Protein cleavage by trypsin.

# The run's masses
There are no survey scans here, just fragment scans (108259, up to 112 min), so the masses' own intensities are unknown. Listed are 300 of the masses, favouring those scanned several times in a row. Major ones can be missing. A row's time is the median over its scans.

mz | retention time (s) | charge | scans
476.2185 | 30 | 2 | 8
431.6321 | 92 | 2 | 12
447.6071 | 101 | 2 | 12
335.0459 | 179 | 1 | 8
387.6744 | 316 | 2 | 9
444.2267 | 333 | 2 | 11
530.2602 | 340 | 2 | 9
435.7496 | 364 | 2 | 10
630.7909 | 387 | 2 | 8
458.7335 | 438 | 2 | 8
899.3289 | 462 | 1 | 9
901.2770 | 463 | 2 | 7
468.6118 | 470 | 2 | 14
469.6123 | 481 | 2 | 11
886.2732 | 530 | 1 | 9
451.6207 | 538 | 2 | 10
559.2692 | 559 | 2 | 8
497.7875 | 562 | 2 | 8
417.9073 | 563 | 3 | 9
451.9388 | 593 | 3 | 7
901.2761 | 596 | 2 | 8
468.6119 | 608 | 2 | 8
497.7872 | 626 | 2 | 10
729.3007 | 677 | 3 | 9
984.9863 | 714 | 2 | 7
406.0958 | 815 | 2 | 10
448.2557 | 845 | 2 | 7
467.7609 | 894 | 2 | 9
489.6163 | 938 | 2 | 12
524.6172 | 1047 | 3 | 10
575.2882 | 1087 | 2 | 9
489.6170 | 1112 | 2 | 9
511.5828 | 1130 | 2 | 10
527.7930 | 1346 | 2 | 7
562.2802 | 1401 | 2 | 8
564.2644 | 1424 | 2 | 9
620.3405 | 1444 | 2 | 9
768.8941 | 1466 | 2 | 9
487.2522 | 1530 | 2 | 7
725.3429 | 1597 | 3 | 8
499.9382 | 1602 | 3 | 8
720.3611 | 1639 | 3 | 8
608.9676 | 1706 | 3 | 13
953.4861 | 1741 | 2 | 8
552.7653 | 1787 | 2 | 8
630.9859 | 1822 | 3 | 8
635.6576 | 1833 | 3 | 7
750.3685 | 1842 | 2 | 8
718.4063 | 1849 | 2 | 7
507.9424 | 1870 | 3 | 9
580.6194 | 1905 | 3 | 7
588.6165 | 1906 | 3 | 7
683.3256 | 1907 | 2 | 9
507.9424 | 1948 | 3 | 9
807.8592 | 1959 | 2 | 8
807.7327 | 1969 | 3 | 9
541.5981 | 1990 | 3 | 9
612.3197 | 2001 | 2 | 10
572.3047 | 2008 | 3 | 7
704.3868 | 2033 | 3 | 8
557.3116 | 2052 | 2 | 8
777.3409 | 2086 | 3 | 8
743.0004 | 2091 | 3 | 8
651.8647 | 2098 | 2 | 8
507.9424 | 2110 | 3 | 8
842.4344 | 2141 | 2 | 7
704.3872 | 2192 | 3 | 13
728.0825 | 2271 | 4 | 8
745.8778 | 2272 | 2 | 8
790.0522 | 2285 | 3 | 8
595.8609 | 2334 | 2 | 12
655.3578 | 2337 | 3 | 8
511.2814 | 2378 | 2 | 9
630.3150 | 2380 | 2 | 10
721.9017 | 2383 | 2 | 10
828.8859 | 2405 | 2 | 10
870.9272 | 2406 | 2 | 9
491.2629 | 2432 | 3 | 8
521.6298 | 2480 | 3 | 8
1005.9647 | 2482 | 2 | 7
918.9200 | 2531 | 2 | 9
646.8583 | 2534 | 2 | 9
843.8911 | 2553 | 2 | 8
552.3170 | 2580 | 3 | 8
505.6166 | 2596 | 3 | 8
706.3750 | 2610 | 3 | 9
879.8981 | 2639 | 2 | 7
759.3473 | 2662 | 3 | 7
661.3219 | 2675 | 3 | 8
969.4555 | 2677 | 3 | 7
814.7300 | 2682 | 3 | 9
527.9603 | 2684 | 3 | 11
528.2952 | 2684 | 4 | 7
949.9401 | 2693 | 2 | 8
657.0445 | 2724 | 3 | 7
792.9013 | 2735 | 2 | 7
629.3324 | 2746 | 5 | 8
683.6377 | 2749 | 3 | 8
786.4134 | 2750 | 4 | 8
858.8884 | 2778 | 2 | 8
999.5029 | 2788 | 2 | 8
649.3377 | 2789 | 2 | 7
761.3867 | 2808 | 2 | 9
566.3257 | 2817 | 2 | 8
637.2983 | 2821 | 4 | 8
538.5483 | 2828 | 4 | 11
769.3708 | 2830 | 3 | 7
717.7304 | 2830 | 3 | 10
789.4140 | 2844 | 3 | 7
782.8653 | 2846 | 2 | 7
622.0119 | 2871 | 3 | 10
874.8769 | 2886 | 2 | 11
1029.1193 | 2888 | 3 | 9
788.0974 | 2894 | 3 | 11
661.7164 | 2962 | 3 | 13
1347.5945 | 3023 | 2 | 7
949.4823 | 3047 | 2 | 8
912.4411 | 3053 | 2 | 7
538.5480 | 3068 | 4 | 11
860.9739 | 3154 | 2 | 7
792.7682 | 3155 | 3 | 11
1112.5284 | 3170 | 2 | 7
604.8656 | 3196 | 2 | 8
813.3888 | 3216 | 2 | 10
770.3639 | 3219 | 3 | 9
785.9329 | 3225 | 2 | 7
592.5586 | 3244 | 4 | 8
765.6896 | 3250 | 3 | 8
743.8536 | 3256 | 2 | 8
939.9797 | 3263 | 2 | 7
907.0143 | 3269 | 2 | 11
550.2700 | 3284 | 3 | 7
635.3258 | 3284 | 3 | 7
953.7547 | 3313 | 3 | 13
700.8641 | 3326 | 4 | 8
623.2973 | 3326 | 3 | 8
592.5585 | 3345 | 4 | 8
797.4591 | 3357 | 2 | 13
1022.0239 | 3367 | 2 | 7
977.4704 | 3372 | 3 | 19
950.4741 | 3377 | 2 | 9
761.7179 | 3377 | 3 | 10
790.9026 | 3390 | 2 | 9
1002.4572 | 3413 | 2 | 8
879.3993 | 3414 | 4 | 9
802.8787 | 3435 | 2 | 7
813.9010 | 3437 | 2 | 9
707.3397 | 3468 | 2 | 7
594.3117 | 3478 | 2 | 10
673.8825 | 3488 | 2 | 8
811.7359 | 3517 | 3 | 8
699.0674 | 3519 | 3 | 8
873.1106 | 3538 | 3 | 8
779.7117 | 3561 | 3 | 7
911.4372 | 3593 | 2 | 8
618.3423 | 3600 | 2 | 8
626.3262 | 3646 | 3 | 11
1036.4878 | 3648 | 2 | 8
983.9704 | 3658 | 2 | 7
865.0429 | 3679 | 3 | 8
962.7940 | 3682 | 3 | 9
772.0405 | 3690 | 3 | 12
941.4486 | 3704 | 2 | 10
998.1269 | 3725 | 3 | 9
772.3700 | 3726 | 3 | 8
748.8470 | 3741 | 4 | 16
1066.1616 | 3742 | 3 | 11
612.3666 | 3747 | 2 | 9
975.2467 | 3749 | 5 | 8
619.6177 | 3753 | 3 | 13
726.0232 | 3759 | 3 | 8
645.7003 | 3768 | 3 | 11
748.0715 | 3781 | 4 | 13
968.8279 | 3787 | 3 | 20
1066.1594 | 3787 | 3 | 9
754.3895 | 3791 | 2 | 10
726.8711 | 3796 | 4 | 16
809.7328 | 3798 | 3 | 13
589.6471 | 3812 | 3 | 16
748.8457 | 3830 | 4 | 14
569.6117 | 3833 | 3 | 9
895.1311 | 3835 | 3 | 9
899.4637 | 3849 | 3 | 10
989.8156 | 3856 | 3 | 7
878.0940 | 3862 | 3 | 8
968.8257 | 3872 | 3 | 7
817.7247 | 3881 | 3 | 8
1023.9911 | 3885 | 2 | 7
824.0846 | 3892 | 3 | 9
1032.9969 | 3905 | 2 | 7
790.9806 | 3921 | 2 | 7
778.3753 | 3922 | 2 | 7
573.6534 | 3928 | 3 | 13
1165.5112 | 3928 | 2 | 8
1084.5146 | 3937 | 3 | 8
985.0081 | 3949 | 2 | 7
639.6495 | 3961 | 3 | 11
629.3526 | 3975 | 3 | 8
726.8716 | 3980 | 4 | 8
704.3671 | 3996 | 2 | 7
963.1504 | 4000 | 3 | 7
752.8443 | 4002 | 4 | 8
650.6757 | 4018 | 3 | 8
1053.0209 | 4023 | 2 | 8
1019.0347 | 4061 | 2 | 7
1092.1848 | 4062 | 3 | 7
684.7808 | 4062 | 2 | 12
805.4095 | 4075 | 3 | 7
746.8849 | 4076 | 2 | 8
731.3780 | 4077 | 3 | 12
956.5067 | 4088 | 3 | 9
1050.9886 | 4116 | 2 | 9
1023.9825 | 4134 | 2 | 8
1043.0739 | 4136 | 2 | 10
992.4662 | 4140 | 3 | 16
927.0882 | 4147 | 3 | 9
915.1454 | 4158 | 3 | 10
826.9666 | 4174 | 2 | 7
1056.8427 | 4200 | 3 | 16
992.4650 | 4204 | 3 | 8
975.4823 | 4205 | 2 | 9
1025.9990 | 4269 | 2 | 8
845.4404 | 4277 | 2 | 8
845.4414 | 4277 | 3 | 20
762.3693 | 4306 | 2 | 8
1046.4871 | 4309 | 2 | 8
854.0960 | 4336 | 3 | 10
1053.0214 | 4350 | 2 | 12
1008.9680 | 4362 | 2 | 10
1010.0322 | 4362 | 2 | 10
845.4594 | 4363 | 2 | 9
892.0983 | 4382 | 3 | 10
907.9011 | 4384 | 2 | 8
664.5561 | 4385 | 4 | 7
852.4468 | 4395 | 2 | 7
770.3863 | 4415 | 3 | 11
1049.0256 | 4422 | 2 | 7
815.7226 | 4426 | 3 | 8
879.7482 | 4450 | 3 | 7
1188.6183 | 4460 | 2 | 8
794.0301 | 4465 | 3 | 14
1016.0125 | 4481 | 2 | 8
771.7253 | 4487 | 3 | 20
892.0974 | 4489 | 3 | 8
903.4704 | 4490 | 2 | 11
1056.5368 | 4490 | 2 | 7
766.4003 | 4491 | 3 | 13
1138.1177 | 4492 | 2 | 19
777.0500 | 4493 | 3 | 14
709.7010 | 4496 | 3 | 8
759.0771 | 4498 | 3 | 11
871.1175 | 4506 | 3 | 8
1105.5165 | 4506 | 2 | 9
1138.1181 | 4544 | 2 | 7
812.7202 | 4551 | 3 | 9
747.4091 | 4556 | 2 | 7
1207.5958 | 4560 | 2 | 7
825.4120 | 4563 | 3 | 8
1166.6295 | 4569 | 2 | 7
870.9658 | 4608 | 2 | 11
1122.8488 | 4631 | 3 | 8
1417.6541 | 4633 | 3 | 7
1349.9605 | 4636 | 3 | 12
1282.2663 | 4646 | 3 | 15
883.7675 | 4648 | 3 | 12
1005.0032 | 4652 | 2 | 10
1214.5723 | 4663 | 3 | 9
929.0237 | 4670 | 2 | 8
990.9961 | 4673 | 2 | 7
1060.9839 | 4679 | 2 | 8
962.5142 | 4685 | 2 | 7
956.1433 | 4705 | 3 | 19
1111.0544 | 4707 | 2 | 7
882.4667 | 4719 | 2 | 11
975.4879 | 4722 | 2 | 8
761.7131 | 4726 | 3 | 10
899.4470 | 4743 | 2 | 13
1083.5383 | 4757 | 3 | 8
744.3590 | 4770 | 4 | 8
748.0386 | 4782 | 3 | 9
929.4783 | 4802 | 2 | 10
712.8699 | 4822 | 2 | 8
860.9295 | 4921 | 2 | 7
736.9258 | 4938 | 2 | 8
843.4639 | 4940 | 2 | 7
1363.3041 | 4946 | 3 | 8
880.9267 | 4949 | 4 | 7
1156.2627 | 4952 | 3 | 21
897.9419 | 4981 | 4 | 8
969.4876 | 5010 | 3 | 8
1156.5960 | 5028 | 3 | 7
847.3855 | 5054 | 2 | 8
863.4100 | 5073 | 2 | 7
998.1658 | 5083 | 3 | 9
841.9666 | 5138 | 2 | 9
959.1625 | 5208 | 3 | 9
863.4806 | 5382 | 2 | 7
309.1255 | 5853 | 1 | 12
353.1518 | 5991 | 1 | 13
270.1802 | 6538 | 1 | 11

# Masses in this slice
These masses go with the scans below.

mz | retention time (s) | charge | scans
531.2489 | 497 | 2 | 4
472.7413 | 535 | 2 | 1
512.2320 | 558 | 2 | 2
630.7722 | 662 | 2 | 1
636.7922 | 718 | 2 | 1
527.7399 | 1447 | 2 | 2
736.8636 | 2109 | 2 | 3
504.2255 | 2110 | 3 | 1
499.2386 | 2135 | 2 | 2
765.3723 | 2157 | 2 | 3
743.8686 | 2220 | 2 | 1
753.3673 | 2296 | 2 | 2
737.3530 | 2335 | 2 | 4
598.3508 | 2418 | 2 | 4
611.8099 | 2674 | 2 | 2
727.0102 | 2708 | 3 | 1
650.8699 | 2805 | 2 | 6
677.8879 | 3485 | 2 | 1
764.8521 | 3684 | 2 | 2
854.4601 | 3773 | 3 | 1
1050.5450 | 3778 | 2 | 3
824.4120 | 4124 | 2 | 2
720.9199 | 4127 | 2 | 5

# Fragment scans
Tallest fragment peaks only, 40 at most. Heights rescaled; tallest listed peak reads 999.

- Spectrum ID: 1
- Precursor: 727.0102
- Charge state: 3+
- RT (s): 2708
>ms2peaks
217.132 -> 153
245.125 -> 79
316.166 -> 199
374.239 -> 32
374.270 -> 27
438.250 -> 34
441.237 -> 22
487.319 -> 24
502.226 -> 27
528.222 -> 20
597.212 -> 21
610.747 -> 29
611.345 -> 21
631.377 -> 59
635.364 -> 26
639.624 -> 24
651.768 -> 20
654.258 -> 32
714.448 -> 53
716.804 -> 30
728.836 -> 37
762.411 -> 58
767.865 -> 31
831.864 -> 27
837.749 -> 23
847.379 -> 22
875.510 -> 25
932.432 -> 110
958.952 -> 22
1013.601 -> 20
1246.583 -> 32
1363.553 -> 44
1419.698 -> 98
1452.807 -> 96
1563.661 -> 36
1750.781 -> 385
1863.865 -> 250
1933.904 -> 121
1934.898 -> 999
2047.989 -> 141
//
Labelled peaks: 217.132 [a2], 245.125 [b2], 316.166 [b3], 374.270 [y3], 438.250 [y7(2+)], 502.226 [ELMQ internal], 631.377 [y5], 762.411 [y6], 847.379 [y14(2+)], 875.510 [y7], 932.432 [y16(2+)], 958.952 [y17-H2O(2+)], 1750.781 [y15], 1863.865 [y16], 1934.898 [y17], 2047.989 [y18]
Likeliest peptide: MIALGC(cam)DHGGYELMQEVKK (almost certain, 99%)

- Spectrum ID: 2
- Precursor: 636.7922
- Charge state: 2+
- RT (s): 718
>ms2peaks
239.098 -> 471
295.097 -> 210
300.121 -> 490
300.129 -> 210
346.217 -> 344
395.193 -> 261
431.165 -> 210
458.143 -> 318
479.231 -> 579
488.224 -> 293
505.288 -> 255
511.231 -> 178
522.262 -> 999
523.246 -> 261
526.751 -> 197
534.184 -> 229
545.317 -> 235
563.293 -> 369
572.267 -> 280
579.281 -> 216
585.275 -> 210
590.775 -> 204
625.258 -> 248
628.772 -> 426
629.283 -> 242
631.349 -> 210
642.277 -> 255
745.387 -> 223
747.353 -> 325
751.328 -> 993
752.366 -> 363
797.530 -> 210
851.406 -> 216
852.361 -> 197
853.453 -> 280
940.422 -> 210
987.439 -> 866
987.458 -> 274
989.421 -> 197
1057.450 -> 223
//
Labelled peaks: 522.262 [b5], 579.281 [b6], 751.328 [y7], 987.458 [y9]
Likeliest peptide: DAVHVGDTMEAK (less likely, 30%); another sequence or form (more likely than not, 70%)

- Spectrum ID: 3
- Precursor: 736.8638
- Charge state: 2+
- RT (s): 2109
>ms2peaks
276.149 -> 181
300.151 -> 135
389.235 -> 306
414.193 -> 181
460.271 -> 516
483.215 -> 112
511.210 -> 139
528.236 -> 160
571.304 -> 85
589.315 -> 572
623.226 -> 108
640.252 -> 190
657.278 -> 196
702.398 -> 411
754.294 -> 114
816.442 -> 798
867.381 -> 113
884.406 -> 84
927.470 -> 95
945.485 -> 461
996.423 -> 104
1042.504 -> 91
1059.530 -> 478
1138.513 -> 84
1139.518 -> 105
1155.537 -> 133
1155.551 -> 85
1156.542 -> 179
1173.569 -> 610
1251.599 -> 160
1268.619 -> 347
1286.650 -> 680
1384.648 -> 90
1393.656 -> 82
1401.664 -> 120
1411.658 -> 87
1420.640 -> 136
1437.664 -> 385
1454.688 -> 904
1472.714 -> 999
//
Labelled peaks: 276.149 [y2], 300.151 [b3], 389.235 [y3], 414.193 [b4], 460.271 [y4], 511.210 [b5-NH3], 528.236 [b5], 571.304 [y5-H2O], 589.315 [y5], 640.252 [b6-NH3], 657.278 [b6], 702.398 [y6], 754.294 [b7-NH3], 816.442 [y7], 867.381 [b8-NH3], 884.406 [b8], 927.470 [y8-H2O], 945.485 [y8], 996.423 [b9-NH3], 1042.504 [y9-NH3], 1059.530 [y9], 1155.551 [y10-H2O], 1156.542 [y10-NH3], 1173.569 [y10], 1268.619 [y11-H2O], 1286.650 [y11], 1384.648 [y12-NH3], 1401.664 [y12], 1472.714 [p]
Likeliest peptide: ADLNNENLEALEK (almost certain, 99%)

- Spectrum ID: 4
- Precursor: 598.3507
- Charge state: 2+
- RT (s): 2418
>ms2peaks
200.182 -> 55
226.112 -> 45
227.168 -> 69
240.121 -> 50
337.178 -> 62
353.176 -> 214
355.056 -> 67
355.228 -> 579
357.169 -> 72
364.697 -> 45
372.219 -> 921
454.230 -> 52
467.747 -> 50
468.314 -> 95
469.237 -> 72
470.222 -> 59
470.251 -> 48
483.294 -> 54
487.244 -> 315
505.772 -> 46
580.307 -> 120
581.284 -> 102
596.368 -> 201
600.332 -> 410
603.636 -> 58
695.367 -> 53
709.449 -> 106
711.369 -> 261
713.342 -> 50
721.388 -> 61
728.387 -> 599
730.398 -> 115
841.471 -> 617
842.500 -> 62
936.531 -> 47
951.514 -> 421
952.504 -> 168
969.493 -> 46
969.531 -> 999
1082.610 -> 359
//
Labelled peaks: 355.228 [b3], 364.697 [y6(2+)], 372.219 [y3], 468.314 [b4], 469.237 [y4-H2O], 470.222 [y4-NH3], 487.244 [y4], 596.368 [b5], 600.332 [y5], 709.449 [b6], 711.369 [y6-NH3], 728.387 [y6], 841.471 [y7], 951.514 [y8-H2O], 952.504 [y8-NH3], 969.531 [y8], 1082.610 [y9]
Likeliest peptide: IIQIQIDPQK (almost certain, 99%)

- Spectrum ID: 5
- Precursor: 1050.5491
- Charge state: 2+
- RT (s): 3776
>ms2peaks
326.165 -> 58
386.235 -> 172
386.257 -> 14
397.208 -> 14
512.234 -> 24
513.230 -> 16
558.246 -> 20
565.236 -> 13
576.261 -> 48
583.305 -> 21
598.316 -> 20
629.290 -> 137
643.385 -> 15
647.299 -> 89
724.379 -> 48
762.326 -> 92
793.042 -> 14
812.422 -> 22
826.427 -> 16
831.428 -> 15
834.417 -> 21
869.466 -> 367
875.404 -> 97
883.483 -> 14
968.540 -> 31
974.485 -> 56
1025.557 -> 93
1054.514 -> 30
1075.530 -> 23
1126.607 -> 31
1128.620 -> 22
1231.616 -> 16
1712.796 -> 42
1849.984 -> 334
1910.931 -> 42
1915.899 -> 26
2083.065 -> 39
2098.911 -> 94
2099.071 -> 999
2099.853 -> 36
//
Labelled peaks: 386.235 [y4], 397.208 [PVEA internal], 512.234 [PVEAD internal], 558.246 [b5-H2O], 576.261 [b5], 629.290 [b6-H2O], 643.385 [y7], 647.299 [b6], 762.326 [b7], 869.466 [y9], 875.404 [b8], 968.540 [y10], 974.485 [b9], 1025.557 [y11], 1075.530 [b10], 1126.607 [y12], 1231.616 [b12], 1849.984 [y19]
Likeliest peptide: SYPVEADLVTGVPESGLPAAK (about even, 50%); SYPVEADLVTGVPESGIPAAK (about even, 50%)
The I/L forms fit the peaks equally well.

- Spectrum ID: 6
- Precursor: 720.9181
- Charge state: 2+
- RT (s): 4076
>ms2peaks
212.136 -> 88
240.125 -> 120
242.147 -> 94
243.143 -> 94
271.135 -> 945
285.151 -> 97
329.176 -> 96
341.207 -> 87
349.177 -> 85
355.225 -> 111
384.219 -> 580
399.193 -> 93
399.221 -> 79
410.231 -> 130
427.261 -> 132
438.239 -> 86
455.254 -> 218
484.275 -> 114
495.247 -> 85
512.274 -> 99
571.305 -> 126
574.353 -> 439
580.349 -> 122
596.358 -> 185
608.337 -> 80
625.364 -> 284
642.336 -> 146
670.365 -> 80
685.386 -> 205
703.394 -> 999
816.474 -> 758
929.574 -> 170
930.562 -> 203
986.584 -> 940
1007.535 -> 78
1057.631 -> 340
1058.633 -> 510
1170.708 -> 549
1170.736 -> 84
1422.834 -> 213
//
Labelled peaks: 242.147 [LAG internal], 243.143 [a3], 271.135 [b3], 384.219 [b4], 427.261 [a5], 438.239 [b5-NH3], 455.254 [b5], 495.247 [b6-NH3], 512.274 [b6], 574.353 [y6], 608.337 [b7-NH3], 625.364 [b7], 685.386 [y7-H2O], 703.394 [y7], 816.474 [y8], 929.574 [y9], 986.584 [y10], 1007.535 [b11-H2O], 1057.631 [y11], 1170.708 [y12]
Likeliest peptide: NGVLAGLLETGAVVK (almost certain, 99%)

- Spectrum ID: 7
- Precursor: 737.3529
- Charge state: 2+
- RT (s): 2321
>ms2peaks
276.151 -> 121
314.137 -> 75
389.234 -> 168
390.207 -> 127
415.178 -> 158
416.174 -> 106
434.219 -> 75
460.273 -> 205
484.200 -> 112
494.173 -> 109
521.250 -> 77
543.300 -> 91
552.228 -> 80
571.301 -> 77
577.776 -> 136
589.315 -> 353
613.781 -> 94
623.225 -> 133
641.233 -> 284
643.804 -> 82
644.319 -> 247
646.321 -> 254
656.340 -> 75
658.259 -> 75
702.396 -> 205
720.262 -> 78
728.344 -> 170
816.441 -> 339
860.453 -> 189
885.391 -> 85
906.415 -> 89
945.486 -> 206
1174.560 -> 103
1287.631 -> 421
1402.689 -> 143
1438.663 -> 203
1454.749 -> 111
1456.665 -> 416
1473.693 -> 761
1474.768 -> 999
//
Relative to scan 3, this peptide measures about 0.98 Da heavier. The peaks in common include scan 3's y2, y3, y4, y5, y6, y7 and y8. Moved by the same mass: scan 3's b4 to 415.178, b6 to 658.259, b8 to 885.391, y10 to 1174.560, y11 to 1287.631.
Labelled peaks: 276.151 [y2], 389.234 [y3], 415.178 [b4], 460.273 [y4], 521.250 [y9-H2O(2+)], 571.301 [y5-H2O], 589.315 [y5], 641.233 [b6-NH3], 644.319 [y11(2+)], 658.259 [b6], 702.396 [y6], 728.344 [p-H2O(2+)], 816.441 [y7], 885.391 [b8], 945.486 [y8], 1174.560 [y10], 1287.631 [y11], 1473.693 [p]
Likeliest peptide: ADLN(deam)NENLEALEK (highly likely, 95%)

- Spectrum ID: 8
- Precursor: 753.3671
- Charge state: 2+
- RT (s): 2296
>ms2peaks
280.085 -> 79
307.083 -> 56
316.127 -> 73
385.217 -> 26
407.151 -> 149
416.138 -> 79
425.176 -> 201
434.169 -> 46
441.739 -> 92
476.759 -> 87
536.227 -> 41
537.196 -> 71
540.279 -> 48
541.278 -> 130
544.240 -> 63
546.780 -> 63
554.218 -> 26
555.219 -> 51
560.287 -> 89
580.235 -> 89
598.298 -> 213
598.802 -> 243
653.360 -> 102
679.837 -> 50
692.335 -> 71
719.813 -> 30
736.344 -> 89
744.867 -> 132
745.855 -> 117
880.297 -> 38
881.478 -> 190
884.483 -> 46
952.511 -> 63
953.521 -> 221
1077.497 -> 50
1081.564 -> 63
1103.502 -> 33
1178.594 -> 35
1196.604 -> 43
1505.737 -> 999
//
Labelled peaks: 385.217 [y3-H2O], 407.151 [YNE internal], 425.176 [b3], 476.759 [y8(2+)], 537.196 [b4-NH3], 540.279 [y4], 541.278 [y9(2+)], 554.218 [b4], 598.298 [y10(2+)], 598.802 [y10(2+) M+1], 653.360 [y5], 679.837 [y11(2+)], 881.478 [y7], 952.511 [y8], 1081.564 [y9], 1103.502 [b9]
Likeliest peptide: FYNEALDLHEVR (almost certain, 99%)

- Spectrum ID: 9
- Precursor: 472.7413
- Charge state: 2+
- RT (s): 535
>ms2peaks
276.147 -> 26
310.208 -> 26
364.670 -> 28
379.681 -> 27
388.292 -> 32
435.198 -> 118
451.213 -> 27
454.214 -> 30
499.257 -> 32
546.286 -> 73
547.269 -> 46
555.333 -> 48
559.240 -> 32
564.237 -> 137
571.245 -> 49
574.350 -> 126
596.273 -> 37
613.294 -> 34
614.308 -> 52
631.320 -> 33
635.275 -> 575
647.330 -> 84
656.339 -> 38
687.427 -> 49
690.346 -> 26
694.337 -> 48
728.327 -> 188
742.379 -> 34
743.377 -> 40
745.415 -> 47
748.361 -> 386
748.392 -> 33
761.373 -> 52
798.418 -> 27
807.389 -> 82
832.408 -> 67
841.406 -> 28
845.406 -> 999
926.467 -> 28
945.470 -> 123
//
Labelled peaks: 310.208 [b3], 435.198 [y4], 564.237 [y5], 571.245 [PLAEC(cam) internal], 635.275 [y6], 748.361 [y7], 845.406 [y8]
Likeliest peptide: VPLAEC(cam)AGK (almost certain, 99%)

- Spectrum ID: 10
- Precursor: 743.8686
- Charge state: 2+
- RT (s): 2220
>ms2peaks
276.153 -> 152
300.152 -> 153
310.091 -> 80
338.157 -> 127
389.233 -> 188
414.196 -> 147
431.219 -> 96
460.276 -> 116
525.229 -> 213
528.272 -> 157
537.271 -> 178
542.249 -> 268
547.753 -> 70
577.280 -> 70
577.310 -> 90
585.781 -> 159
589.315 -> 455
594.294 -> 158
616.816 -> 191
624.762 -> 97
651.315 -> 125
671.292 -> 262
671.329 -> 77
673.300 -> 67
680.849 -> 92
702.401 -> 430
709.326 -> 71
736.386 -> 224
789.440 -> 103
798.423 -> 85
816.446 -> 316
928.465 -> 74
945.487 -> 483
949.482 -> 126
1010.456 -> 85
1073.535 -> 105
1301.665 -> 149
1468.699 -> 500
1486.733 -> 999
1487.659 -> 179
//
Labelled peaks: none
Likeliest peptide: unknown

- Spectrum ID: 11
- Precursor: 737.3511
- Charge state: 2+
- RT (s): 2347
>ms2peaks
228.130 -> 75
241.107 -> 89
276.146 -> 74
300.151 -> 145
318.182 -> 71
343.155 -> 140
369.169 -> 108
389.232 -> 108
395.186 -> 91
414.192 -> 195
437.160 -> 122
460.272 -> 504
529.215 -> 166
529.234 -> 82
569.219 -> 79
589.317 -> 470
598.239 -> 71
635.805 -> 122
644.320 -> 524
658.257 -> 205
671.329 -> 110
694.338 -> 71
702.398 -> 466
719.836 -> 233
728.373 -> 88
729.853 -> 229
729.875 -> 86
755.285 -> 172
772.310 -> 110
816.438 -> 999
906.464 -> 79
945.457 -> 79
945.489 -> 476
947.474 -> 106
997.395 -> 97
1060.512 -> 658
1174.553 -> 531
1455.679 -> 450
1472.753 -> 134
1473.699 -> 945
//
Same precursor as scan 7 and at about the same time. A modification may sit on another residue here, which would move the fragments between the two sites. Shared peaks include scan 7's y3, y4, y5, y6, y7, y8, y10 and y11(2+).
Labelled peaks: 228.130 [LN internal], 300.151 [b3], 389.232 [y3], 414.192 [b4], 460.272 [y4], 529.234 [b5], 589.317 [y5], 635.805 [y11-NH3(2+)], 644.320 [y11(2+)], 658.257 [b6], 702.398 [y6], 755.285 [b7-NH3], 772.310 [b7], 816.438 [y7], 945.489 [y8], 997.395 [b9-NH3], 1060.512 [y9], 1174.553 [y10], 1473.699 [p]
Likeliest peptide: ADLNN(deam)ENLEALEK (almost certain, 99%)

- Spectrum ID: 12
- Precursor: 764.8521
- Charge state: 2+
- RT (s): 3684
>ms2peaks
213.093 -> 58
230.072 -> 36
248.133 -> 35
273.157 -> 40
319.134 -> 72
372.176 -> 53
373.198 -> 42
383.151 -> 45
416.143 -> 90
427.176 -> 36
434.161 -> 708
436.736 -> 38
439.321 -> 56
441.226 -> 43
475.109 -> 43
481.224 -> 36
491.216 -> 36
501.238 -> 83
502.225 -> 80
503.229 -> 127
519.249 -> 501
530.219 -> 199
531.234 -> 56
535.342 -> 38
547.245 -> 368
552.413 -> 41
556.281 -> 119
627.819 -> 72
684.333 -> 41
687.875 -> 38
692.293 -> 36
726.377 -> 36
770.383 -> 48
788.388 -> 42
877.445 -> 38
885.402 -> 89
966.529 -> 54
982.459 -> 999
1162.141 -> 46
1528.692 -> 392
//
Labelled peaks: 319.134 [b3], 427.176 [PDVD internal], 434.161 [b4], 519.249 [a5], 530.219 [b5-NH3], 547.245 [b5], 556.281 [y4], 770.383 [y6], 885.402 [y7], 982.459 [y8], 1528.692 [p]
Likeliest peptide: FGNDIPDVDYFAR (almost certain, 99%)

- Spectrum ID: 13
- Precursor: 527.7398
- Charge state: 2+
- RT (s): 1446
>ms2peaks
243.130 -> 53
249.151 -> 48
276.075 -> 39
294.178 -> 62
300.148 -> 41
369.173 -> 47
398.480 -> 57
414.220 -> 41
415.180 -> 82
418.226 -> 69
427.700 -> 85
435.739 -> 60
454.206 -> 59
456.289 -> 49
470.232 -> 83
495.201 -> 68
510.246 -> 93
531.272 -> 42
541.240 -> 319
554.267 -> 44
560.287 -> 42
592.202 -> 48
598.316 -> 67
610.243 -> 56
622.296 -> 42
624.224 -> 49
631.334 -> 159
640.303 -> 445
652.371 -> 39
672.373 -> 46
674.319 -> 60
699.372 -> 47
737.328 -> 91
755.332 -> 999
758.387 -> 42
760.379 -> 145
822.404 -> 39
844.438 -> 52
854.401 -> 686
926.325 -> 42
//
Labelled peaks: 294.178 [y2], 300.148 [b3], 415.180 [b4], 427.700 [y7(2+)], 454.206 [y3], 541.240 [y4], 622.296 [y5-H2O], 640.303 [y5], 737.328 [y6-H2O], 755.332 [y6], 854.401 [y7]
Likeliest peptide: AEVDVSC(cam)FK (almost certain, 99%)

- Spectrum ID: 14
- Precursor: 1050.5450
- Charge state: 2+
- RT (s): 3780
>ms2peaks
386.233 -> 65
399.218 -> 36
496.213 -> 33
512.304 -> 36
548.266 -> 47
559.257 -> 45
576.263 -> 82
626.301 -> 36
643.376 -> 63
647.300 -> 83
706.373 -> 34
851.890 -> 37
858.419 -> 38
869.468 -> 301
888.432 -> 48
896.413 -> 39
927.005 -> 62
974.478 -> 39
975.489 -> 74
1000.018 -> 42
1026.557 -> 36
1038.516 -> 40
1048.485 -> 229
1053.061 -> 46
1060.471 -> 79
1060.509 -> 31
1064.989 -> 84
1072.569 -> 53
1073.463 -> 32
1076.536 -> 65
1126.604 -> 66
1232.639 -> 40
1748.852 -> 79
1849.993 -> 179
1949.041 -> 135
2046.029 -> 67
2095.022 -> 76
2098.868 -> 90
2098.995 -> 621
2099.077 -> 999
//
Labelled peaks: 386.233 [y4], 548.266 [a5], 576.263 [b5], 643.376 [y7], 647.300 [b6], 869.468 [y9], 974.478 [b9], 1126.604 [y12], 1849.993 [y19]
Likeliest peptide: SYPVEADLVTGVPESGLPAAK (about even, 45%); SYPVEADLVTGVPESGIPAAK (about even, 45%)
The I/L forms fit the peaks equally well.

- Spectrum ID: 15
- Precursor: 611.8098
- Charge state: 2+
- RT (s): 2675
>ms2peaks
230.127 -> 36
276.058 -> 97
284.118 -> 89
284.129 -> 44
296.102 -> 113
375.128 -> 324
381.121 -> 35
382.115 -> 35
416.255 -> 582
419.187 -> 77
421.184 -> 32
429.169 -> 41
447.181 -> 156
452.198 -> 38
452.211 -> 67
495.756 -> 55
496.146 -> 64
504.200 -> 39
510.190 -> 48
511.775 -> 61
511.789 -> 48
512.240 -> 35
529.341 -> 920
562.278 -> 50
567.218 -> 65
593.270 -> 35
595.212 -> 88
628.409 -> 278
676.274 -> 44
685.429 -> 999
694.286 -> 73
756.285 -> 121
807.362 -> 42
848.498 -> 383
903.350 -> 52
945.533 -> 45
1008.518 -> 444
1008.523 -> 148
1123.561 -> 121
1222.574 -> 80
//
Labelled peaks: 375.128 [b3], 381.121 [C(cam)YG internal], 416.255 [y4], 496.146 [DC(cam)YG internal], 529.341 [y5], 562.278 [y10(2+)], 567.218 [a5], 595.212 [b5], 628.409 [y6], 676.274 [b6-H2O], 685.429 [y7], 694.286 [b6], 807.362 [b7], 848.498 [y8], 1008.523 [y9], 1123.561 [y10]
Likeliest peptide: VDC(cam)YGVLGIAR (almost certain, 99%)

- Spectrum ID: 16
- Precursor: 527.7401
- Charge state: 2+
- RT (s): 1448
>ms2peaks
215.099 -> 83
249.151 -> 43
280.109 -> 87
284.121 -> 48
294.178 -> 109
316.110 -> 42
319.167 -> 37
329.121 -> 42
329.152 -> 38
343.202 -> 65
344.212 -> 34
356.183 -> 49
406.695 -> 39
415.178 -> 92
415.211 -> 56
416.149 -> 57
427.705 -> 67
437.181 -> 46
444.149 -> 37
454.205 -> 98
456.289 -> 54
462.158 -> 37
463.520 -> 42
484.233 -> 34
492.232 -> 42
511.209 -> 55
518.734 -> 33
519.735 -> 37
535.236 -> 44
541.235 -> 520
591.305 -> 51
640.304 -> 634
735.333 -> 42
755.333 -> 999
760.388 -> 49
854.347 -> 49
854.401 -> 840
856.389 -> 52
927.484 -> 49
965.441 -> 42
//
The same precursor as scan 13 and at about the same time. Recurring here: that scan's b4, y2, y3, y4, y5, y6, y7 and y7(2+).
Labelled peaks: 215.099 [VD internal], 294.178 [y2], 415.178 [b4], 427.705 [y7(2+)], 437.181 [y3-NH3], 454.205 [y3], 462.158 [DVSC(cam) internal], 492.232 [y8(2+)], 518.734 [p-H2O(2+)], 541.235 [y4], 640.304 [y5], 755.333 [y6], 854.401 [y7], 965.441 [y8-H2O]
Likeliest peptide: AEVDVSC(cam)FK (almost certain, 99%)

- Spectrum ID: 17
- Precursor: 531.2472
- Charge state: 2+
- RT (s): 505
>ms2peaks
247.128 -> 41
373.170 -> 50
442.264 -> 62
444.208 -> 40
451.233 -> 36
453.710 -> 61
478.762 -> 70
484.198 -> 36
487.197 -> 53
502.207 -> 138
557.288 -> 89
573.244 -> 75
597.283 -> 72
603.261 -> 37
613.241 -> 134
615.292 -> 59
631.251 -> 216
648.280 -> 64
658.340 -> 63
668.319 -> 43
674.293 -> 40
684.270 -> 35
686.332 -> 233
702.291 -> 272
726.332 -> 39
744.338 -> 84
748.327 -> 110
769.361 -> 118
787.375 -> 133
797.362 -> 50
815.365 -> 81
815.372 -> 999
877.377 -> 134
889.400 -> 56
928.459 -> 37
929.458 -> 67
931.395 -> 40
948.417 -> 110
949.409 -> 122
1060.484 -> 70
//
Labelled peaks: 247.128 [y2], 373.170 [EKD internal], 442.264 [b4], 444.208 [AEKD internal], 487.197 [y4-H2O], 557.288 [b5], 658.340 [a6], 668.319 [b6-H2O], 686.332 [b6], 748.327 [y6], 787.375 [a7], 797.362 [b7-H2O], 815.372 [b7], 877.377 [y7], 928.459 [b8], 931.395 [y8-NH3], 948.417 [y8]
Likeliest peptide: IAEKDEEID (about even, 50%); IAEKDEELD (about even, 50%)
The I/L forms fit the peaks equally well.

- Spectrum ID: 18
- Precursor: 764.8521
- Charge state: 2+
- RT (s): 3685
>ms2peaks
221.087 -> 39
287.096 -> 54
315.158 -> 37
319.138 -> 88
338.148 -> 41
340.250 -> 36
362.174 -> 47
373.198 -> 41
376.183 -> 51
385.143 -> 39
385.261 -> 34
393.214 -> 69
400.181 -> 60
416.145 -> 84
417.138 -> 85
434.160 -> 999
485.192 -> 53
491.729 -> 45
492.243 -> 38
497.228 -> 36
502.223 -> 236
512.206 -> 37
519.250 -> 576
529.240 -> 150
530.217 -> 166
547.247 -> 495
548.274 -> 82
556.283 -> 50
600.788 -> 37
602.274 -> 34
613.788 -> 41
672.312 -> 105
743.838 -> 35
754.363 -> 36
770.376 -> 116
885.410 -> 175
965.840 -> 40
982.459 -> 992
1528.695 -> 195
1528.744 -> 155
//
The same precursor as scan 12 and at about the same time. Recurring here: that scan's b3, b4, b5, y4, y6, y7 and y8.
Labelled peaks: 287.096 [GND internal], 319.138 [b3], 400.181 [GNDI internal], 417.138 [b4-NH3], 434.160 [b4], 491.729 [y8(2+)], 519.250 [a5], 529.240 [b5-H2O], 530.217 [b5-NH3], 547.247 [b5], 548.274 [y9(2+)], 556.283 [y4], 770.376 [y6], 885.410 [y7], 982.459 [y8], 1528.695 [p]
Likeliest peptide: FGNDIPDVDYFAR (almost certain, 99%)

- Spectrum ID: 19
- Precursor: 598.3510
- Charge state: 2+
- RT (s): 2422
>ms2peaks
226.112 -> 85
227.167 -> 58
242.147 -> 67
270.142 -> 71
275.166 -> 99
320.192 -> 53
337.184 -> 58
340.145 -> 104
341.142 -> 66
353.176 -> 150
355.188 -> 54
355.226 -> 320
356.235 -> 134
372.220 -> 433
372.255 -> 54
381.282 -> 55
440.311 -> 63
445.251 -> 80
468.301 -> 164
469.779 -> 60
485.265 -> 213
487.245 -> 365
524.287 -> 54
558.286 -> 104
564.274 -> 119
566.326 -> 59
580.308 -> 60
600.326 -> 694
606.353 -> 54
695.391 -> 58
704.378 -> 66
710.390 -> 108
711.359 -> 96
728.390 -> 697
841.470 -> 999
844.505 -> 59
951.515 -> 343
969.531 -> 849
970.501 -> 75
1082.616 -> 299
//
The same precursor as scan 4 and at about the same time. The peaks in common include scan 4's b3, y3, y4, y5, y6, y7, y8 and y9.
Labelled peaks: 242.147 [IQ internal], 275.166 [y2], 341.142 [DPQ internal], 355.188 [y3-NH3], 355.226 [b3], 372.220 [y3], 485.265 [y8(2+)], 487.245 [y4], 600.326 [y5], 710.390 [y6-H2O], 711.359 [y6-NH3], 728.390 [y6], 841.470 [y7], 951.515 [y8-H2O], 969.531 [y8], 1082.616 [y9]
Likeliest peptide: IIQIQIDPQK (almost certain, 99%)

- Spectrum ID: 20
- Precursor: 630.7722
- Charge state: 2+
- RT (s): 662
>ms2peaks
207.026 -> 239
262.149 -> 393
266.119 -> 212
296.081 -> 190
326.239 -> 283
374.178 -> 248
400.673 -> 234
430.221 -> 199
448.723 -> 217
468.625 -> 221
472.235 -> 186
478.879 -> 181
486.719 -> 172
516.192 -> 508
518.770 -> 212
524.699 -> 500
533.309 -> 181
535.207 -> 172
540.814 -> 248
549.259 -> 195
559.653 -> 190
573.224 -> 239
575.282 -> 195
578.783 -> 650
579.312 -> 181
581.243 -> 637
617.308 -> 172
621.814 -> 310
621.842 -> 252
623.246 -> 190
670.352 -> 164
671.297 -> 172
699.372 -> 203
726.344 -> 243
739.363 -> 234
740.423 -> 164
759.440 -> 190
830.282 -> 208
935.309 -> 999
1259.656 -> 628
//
Labelled peaks: 326.239 [b3], 516.192 [y9-NH3(2+)], 524.699 [y9(2+)], 573.224 [y5], 581.243 [y10(2+)], 935.309 [y8]
Likeliest peptide: VLIC(cam)DSSDHQS (about even, 60%); another sequence or form (about even, 40%)

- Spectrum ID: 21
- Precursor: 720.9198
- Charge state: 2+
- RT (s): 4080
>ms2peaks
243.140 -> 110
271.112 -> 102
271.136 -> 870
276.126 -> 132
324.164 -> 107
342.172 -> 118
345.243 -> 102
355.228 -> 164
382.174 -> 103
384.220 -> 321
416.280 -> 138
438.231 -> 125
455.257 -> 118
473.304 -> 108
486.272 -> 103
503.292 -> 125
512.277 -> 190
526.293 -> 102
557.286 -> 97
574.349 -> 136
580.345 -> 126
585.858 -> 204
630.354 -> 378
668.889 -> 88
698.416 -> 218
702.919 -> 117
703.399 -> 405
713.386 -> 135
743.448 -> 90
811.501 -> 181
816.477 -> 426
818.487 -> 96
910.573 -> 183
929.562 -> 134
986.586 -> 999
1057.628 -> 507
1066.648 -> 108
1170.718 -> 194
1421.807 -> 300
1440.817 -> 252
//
Same precursor as scan 6 and at about the same time. Shared peaks include scan 6's b6, y6, y7, y8, y9, y10, y11 and y12.
Labelled peaks: 243.140 [a3], 271.136 [b3], 345.243 [y3], 355.228 [LAGL internal], 384.220 [b4], 416.280 [y4], 438.231 [b5-NH3], 455.257 [b5], 473.304 [y5], 512.277 [b6], 574.349 [y6], 585.858 [y12(2+)], 703.399 [y7], 816.477 [y8], 929.562 [y9], 986.586 [y10], 1057.628 [y11], 1170.718 [y12]
Likeliest peptide: NGVLAGLLETGAVVK (almost certain, 99%)

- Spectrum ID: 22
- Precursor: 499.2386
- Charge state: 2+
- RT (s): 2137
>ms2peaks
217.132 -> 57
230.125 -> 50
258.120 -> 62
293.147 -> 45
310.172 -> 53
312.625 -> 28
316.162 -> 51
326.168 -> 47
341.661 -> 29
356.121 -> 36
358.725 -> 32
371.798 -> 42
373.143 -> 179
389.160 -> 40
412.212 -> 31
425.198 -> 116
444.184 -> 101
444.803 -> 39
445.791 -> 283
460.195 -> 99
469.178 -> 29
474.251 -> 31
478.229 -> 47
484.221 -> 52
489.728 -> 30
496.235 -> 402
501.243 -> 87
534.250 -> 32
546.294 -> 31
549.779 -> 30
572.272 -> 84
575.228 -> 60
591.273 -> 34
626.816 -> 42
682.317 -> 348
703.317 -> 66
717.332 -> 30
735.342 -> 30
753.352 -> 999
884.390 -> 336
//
Labelled peaks: 217.132 [a2], 230.125 [AW-CO internal], 258.120 [AW internal], 293.147 [y2-NH3], 310.172 [y2], 316.162 [b3], 341.661 [y5(2+)], 389.160 [MAW internal], 425.198 [y3], 444.184 [AWAD internal], 460.195 [MAWA internal], 478.229 [y4-H2O], 496.235 [y4], 501.243 [WADK internal], 682.317 [y5], 735.342 [y6-H2O], 753.352 [y6], 884.390 [y7]
Likeliest peptide: IMAWADKY (almost certain, 99%)

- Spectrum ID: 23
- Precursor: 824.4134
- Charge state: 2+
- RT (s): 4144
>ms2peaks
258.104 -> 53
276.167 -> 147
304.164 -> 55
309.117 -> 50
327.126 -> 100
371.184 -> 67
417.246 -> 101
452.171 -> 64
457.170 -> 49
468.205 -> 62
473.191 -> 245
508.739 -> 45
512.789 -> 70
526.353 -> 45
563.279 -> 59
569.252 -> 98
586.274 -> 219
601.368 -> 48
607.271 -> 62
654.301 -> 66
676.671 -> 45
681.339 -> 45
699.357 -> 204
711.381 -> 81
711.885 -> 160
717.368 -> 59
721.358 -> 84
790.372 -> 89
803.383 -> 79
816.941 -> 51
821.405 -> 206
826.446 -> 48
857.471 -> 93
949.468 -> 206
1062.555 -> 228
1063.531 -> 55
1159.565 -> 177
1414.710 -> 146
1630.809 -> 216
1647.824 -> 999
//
Labelled peaks: 327.126 [b3-NH3], 473.191 [b4], 569.252 [b5-NH3], 586.274 [b5], 607.271 [y5], 681.339 [b6-H2O], 699.357 [b6], 803.383 [y7-H2O], 821.405 [y7], 949.468 [y8], 1062.555 [y9], 1414.710 [y12-H2O], 1647.824 [p]
Likeliest peptide: TNQELIQTLDDVMK (highly likely, 90%)

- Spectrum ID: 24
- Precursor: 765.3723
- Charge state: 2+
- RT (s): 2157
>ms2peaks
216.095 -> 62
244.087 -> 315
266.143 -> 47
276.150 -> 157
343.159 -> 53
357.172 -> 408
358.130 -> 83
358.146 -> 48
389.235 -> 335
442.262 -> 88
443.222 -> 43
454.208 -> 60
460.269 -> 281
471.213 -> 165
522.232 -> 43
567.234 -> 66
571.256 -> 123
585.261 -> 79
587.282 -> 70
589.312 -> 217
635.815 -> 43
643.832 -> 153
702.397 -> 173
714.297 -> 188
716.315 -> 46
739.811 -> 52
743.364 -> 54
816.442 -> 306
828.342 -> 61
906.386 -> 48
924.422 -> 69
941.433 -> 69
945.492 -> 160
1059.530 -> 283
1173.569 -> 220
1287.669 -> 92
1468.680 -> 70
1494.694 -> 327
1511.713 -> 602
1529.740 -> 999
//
Compared with scan 3, the neutral mass is about 57.02 Da heavier. The peaks in common include that scan's y3, y4, y5, y6, y7, y8, y9 and y10. Shifted by that mass: that scan's b3 to 357.172, b4 to 471.213, b5 to 585.261, b6 to 714.297, b8 to 941.433.
Labelled peaks: 216.095 [a2], 244.087 [b2], 276.150 [y2], 343.159 [DLN internal], 357.172 [b3], 358.130 [NNE internal], 389.235 [y3], 442.262 [y4-H2O], 443.222 [a4], 460.269 [y4], 471.213 [b4], 585.261 [b5], 587.282 [y10(2+)], 589.312 [y5], 643.832 [y11(2+)], 702.397 [y6], 714.297 [b6], 816.442 [y7], 828.342 [b7], 924.422 [b8-NH3], 941.433 [b8], 945.492 [y8], 1059.530 [y9], 1173.569 [y10], 1529.740 [p]
Likeliest peptide: (cam)-ADLNNENLEALEK (more likely than not, 75%); another sequence or form (less likely, 25%)

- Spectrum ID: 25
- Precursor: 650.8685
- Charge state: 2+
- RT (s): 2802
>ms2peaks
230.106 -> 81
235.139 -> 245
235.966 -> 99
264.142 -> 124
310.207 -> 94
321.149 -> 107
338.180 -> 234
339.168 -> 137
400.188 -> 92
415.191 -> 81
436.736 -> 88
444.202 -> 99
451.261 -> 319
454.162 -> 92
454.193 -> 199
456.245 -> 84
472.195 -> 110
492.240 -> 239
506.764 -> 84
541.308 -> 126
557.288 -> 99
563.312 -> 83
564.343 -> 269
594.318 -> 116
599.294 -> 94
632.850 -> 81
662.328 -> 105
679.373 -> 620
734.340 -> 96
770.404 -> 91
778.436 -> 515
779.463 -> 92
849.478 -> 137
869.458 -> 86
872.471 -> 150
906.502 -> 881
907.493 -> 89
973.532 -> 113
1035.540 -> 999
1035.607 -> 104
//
Labelled peaks: 310.207 [b3-H2O], 436.736 [y8(2+)], 557.288 [y5-H2O], 662.328 [y6], 779.463 [b8-H2O], 872.471 [y8], 973.532 [y9]
Likeliest peptide: ILTTPISAEDLK (highly likely, 90%)
Probably co-isolated: YVEGAVDIIYR (2+), giving 338.180 [y2], 679.373 [y5], 734.340 [b7], 849.478 [y7], 906.502 [y8], 1035.540 [y9]

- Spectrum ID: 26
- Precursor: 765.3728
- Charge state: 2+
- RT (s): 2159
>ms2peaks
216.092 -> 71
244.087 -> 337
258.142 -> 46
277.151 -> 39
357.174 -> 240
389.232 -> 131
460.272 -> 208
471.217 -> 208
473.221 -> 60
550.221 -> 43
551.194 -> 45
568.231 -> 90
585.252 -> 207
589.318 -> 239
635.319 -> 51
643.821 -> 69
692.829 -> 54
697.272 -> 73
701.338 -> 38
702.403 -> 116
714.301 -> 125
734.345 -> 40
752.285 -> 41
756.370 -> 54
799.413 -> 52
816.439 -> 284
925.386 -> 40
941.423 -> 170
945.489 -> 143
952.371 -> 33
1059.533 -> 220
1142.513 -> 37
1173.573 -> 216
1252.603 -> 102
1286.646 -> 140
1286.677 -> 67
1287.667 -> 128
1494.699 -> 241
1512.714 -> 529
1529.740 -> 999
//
Against scan 3, this peptide measures about 57.02 Da heavier. Recurring here: scan 3's y4, y5, y6, y7, y8, y9, y10 and y11. Shifted by that mass: that scan's b3 to 357.174, b4 to 471.217, b5 to 585.252, b6 to 714.301, b8 to 941.423.
Labelled peaks: 244.087 [b2], 258.142 [y2-H2O], 357.174 [b3], 389.232 [y3], 460.272 [y4], 471.217 [b4], 568.231 [b5-NH3], 585.252 [b5], 589.318 [y5], 635.319 [y11-NH3(2+)], 643.821 [y11(2+)], 692.829 [y12-NH3(2+)], 697.272 [b6-NH3], 701.338 [y12(2+)], 702.403 [y6], 714.301 [b6], 756.370 [p-H2O(2+)], 799.413 [y7-NH3], 816.439 [y7], 941.423 [b8], 945.489 [y8], 1059.533 [y9], 1173.573 [y10], 1286.646 [y11], 1529.740 [p]
Likeliest peptide: (cam)-ADLNNENLEALEK (highly likely, 90%)

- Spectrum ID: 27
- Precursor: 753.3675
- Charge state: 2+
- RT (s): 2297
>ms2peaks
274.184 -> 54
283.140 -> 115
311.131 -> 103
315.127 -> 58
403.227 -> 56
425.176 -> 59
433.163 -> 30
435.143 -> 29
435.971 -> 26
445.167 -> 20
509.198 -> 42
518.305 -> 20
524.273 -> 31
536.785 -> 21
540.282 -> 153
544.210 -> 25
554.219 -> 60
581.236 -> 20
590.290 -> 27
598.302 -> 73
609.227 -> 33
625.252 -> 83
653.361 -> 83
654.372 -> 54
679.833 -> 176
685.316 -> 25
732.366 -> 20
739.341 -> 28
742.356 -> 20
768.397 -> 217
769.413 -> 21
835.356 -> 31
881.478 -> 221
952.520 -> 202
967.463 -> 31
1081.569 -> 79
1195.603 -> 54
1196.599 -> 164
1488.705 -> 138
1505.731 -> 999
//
The same precursor as scan 8 and at about the same time. The peaks in common include scan 8's b4, y4, y5, y7, y8, y9, y10(2+) and y11(2+).
Labelled peaks: 274.184 [y2], 283.140 [a2], 311.131 [b2], 315.127 [NEA internal], 403.227 [y3], 425.176 [b3], 540.282 [y4], 554.219 [b4], 598.302 [y10(2+)], 625.252 [b5], 653.361 [y5], 679.833 [y11(2+)], 768.397 [y6], 835.356 [b7-H2O], 881.478 [y7], 952.520 [y8], 1081.569 [y9], 1195.603 [y10], 1505.731 [p]
Likeliest peptide: FYNEALDLHEVR (almost certain, 99%)

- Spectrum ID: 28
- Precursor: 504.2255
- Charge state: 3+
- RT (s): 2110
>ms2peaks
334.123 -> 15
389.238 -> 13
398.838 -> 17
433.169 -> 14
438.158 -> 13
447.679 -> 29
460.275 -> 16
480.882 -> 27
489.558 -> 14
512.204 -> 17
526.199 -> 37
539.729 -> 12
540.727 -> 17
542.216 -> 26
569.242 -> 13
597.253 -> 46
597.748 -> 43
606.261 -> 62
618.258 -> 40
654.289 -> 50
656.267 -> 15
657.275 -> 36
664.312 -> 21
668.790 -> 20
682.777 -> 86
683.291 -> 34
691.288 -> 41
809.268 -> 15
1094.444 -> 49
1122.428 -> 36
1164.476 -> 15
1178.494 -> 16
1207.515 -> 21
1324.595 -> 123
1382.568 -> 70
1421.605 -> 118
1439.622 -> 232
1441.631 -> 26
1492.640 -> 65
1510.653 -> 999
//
Compared with scan 3, the neutral mass is about 37.94 Da heavier. Shared peaks include that scan's b6, y3 and y4. Moved by the same mass: scan 3's y11 to 1324.595, y12 to 1439.622.
Labelled peaks: 389.238 [y3], 460.275 [y4], 540.727 [y9-NH3(2+)], 597.253 [y10-H2O(2+)], 597.748 [y10-NH3(2+)], 606.261 [y10(2+)], 654.289 [y11-NH3(2+)], 657.275 [b6], 1122.428 [b10], 1324.595 [y11], 1421.605 [y12-H2O], 1439.622 [y12], 1510.653 [p]
Likeliest peptide: ADLNNENLEALEK with a calcium ion in place of two protons (+37.947 Da) (unlocalised) (highly likely, 90%)

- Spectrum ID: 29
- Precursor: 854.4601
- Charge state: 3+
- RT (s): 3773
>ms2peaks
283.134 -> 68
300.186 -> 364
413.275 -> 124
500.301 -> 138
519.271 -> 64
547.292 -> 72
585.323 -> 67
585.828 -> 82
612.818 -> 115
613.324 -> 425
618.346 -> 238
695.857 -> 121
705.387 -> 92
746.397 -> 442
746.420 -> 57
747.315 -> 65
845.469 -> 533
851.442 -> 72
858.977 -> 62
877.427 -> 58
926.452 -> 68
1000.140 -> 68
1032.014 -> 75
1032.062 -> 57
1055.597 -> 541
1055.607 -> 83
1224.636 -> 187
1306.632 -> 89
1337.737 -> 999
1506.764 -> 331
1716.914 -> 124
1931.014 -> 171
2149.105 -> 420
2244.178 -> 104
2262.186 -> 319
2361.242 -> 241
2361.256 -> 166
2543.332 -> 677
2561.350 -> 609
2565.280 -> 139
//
Labelled peaks: 300.186 [b3], 413.275 [b4], 500.301 [b5], 519.271 [y5], 585.323 [y11(2+)], 585.828 [y11(2+) M+1], 612.818 [b12(2+)], 618.346 [y6], 746.397 [y7], 845.469 [y8], 1055.607 [y10], 1224.636 [b12], 1337.737 [y13], 1506.764 [b15], 1716.914 [b17], 1931.014 [y19], 2149.105 [y21], 2244.178 [y22-H2O], 2262.186 [y22], 2361.256 [y23], 2561.350 [p]
Likeliest peptide: TVVISMSQHLGAPANPIVQVGDTVK (almost certain, 99%)

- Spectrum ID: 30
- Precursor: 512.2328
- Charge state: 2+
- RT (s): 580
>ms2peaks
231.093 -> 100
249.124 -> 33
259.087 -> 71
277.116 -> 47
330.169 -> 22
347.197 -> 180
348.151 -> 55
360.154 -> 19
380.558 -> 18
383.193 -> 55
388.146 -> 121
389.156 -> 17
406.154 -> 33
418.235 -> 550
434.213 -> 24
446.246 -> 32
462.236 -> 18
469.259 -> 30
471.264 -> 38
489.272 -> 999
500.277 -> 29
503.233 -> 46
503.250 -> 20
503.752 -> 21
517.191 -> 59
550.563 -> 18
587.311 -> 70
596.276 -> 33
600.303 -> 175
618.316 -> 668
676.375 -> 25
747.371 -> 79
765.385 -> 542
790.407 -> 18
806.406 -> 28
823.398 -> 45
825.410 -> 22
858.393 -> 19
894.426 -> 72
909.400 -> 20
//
Labelled peaks: 231.093 [a2], 259.087 [b2], 277.116 [EF internal], 330.169 [y3-NH3], 347.197 [y3], 348.151 [FEA internal], 383.193 [y7(2+)], 388.146 [b3-H2O], 406.154 [b3], 418.235 [y4], 471.264 [y5-H2O], 489.272 [y5], 503.233 [p-H2O(2+)], 517.191 [b4-H2O], 600.303 [y6-H2O], 618.316 [y6], 747.371 [y7-H2O], 765.385 [y7], 894.426 [y8]
Likeliest peptide: EEFEAATAR (almost certain, 99%)

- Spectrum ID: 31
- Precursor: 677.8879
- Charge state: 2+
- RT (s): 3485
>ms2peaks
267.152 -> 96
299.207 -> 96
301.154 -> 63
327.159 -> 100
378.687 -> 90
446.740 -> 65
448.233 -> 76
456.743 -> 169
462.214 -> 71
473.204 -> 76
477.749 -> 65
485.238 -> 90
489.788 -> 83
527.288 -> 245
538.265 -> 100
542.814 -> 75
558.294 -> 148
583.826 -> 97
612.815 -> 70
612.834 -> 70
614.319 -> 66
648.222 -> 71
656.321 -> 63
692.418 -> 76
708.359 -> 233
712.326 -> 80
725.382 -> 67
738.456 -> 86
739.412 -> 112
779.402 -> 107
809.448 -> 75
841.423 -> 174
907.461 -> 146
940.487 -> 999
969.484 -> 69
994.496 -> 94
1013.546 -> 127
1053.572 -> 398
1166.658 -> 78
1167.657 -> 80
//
Labelled peaks: 527.288 [b10(2+)], 583.826 [b11(2+)], 841.423 [b8], 940.487 [b9], 1053.572 [b10], 1166.658 [b11], 1167.657 [b11 M+1]
Likeliest peptide: MANLKPDAVIIVA (about even, 60%); another sequence or form (about even, 40%)

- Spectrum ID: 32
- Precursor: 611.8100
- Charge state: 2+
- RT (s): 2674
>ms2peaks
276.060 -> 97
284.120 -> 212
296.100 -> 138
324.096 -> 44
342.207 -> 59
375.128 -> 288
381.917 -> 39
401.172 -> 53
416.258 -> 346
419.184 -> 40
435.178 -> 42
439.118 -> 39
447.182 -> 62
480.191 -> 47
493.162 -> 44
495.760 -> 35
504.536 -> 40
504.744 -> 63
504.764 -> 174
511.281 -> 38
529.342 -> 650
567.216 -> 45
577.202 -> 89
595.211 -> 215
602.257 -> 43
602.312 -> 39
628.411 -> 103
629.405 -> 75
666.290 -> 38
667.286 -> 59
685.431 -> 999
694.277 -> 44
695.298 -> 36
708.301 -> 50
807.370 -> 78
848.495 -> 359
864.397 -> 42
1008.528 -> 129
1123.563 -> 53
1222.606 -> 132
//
Same precursor as scan 15 and at about the same time. The peaks in common include scan 15's b7, y4, y5, y6, y7, y8, y9 and y10.
Labelled peaks: 276.060 [DC(cam) internal], 342.207 [y3-NH3], 375.128 [b3], 416.258 [y4], 480.191 [C(cam)YGV internal], 504.764 [y9(2+)], 529.342 [y5], 567.216 [a5], 577.202 [b5-H2O], 595.211 [b5], 628.411 [y6], 666.290 [a6], 685.431 [y7], 694.277 [b6], 807.370 [b7], 848.495 [y8], 864.397 [b8], 1008.528 [y9], 1123.563 [y10]
Likeliest peptide: VDC(cam)YGVLGIAR (almost certain, 99%)

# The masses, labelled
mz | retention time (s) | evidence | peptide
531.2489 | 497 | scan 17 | IAEKDEEID (I or L uncertain)
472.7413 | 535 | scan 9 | VPLAEC(cam)AGK
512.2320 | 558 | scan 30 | EEFEAATAR
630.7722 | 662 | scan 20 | VLIC(cam)DSSDHQS (uncertain)
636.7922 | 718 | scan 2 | DAVHVGDTMEAK (only a guess)
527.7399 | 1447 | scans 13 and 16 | AEVDVSC(cam)FK
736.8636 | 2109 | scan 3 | ADLNNENLEALEK
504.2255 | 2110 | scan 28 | ADLNNENLEALEK and a calcium ion in place of two protons (+37.947 Da), position not fixed by the fragments
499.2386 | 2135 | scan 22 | IMAWADKY
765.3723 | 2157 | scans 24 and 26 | (cam)-ADLNNENLEALEK
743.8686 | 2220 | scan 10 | not assigned
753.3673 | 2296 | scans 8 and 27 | FYNEALDLHEVR
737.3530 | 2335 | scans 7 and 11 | ADLNN(deam)ENLEALEK
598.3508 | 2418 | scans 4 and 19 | IIQIQIDPQK
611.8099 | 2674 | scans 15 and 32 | VDC(cam)YGVLGIAR
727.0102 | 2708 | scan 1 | MIALGC(cam)DHGGYELMQEVKK
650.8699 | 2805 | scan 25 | ILTTPISAEDLK
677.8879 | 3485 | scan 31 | MANLKPDAVIIVA (uncertain)
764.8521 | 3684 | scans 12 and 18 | FGNDIPDVDYFAR
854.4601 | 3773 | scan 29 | TVVISMSQHLGAPANPIVQVGDTVK
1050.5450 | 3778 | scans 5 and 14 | SYPVEADLVTGVPESGLPAAK (I or L uncertain)
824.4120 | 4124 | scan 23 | TNQELIQTLDDVMK
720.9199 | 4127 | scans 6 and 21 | NGVLAGLLETGAVVK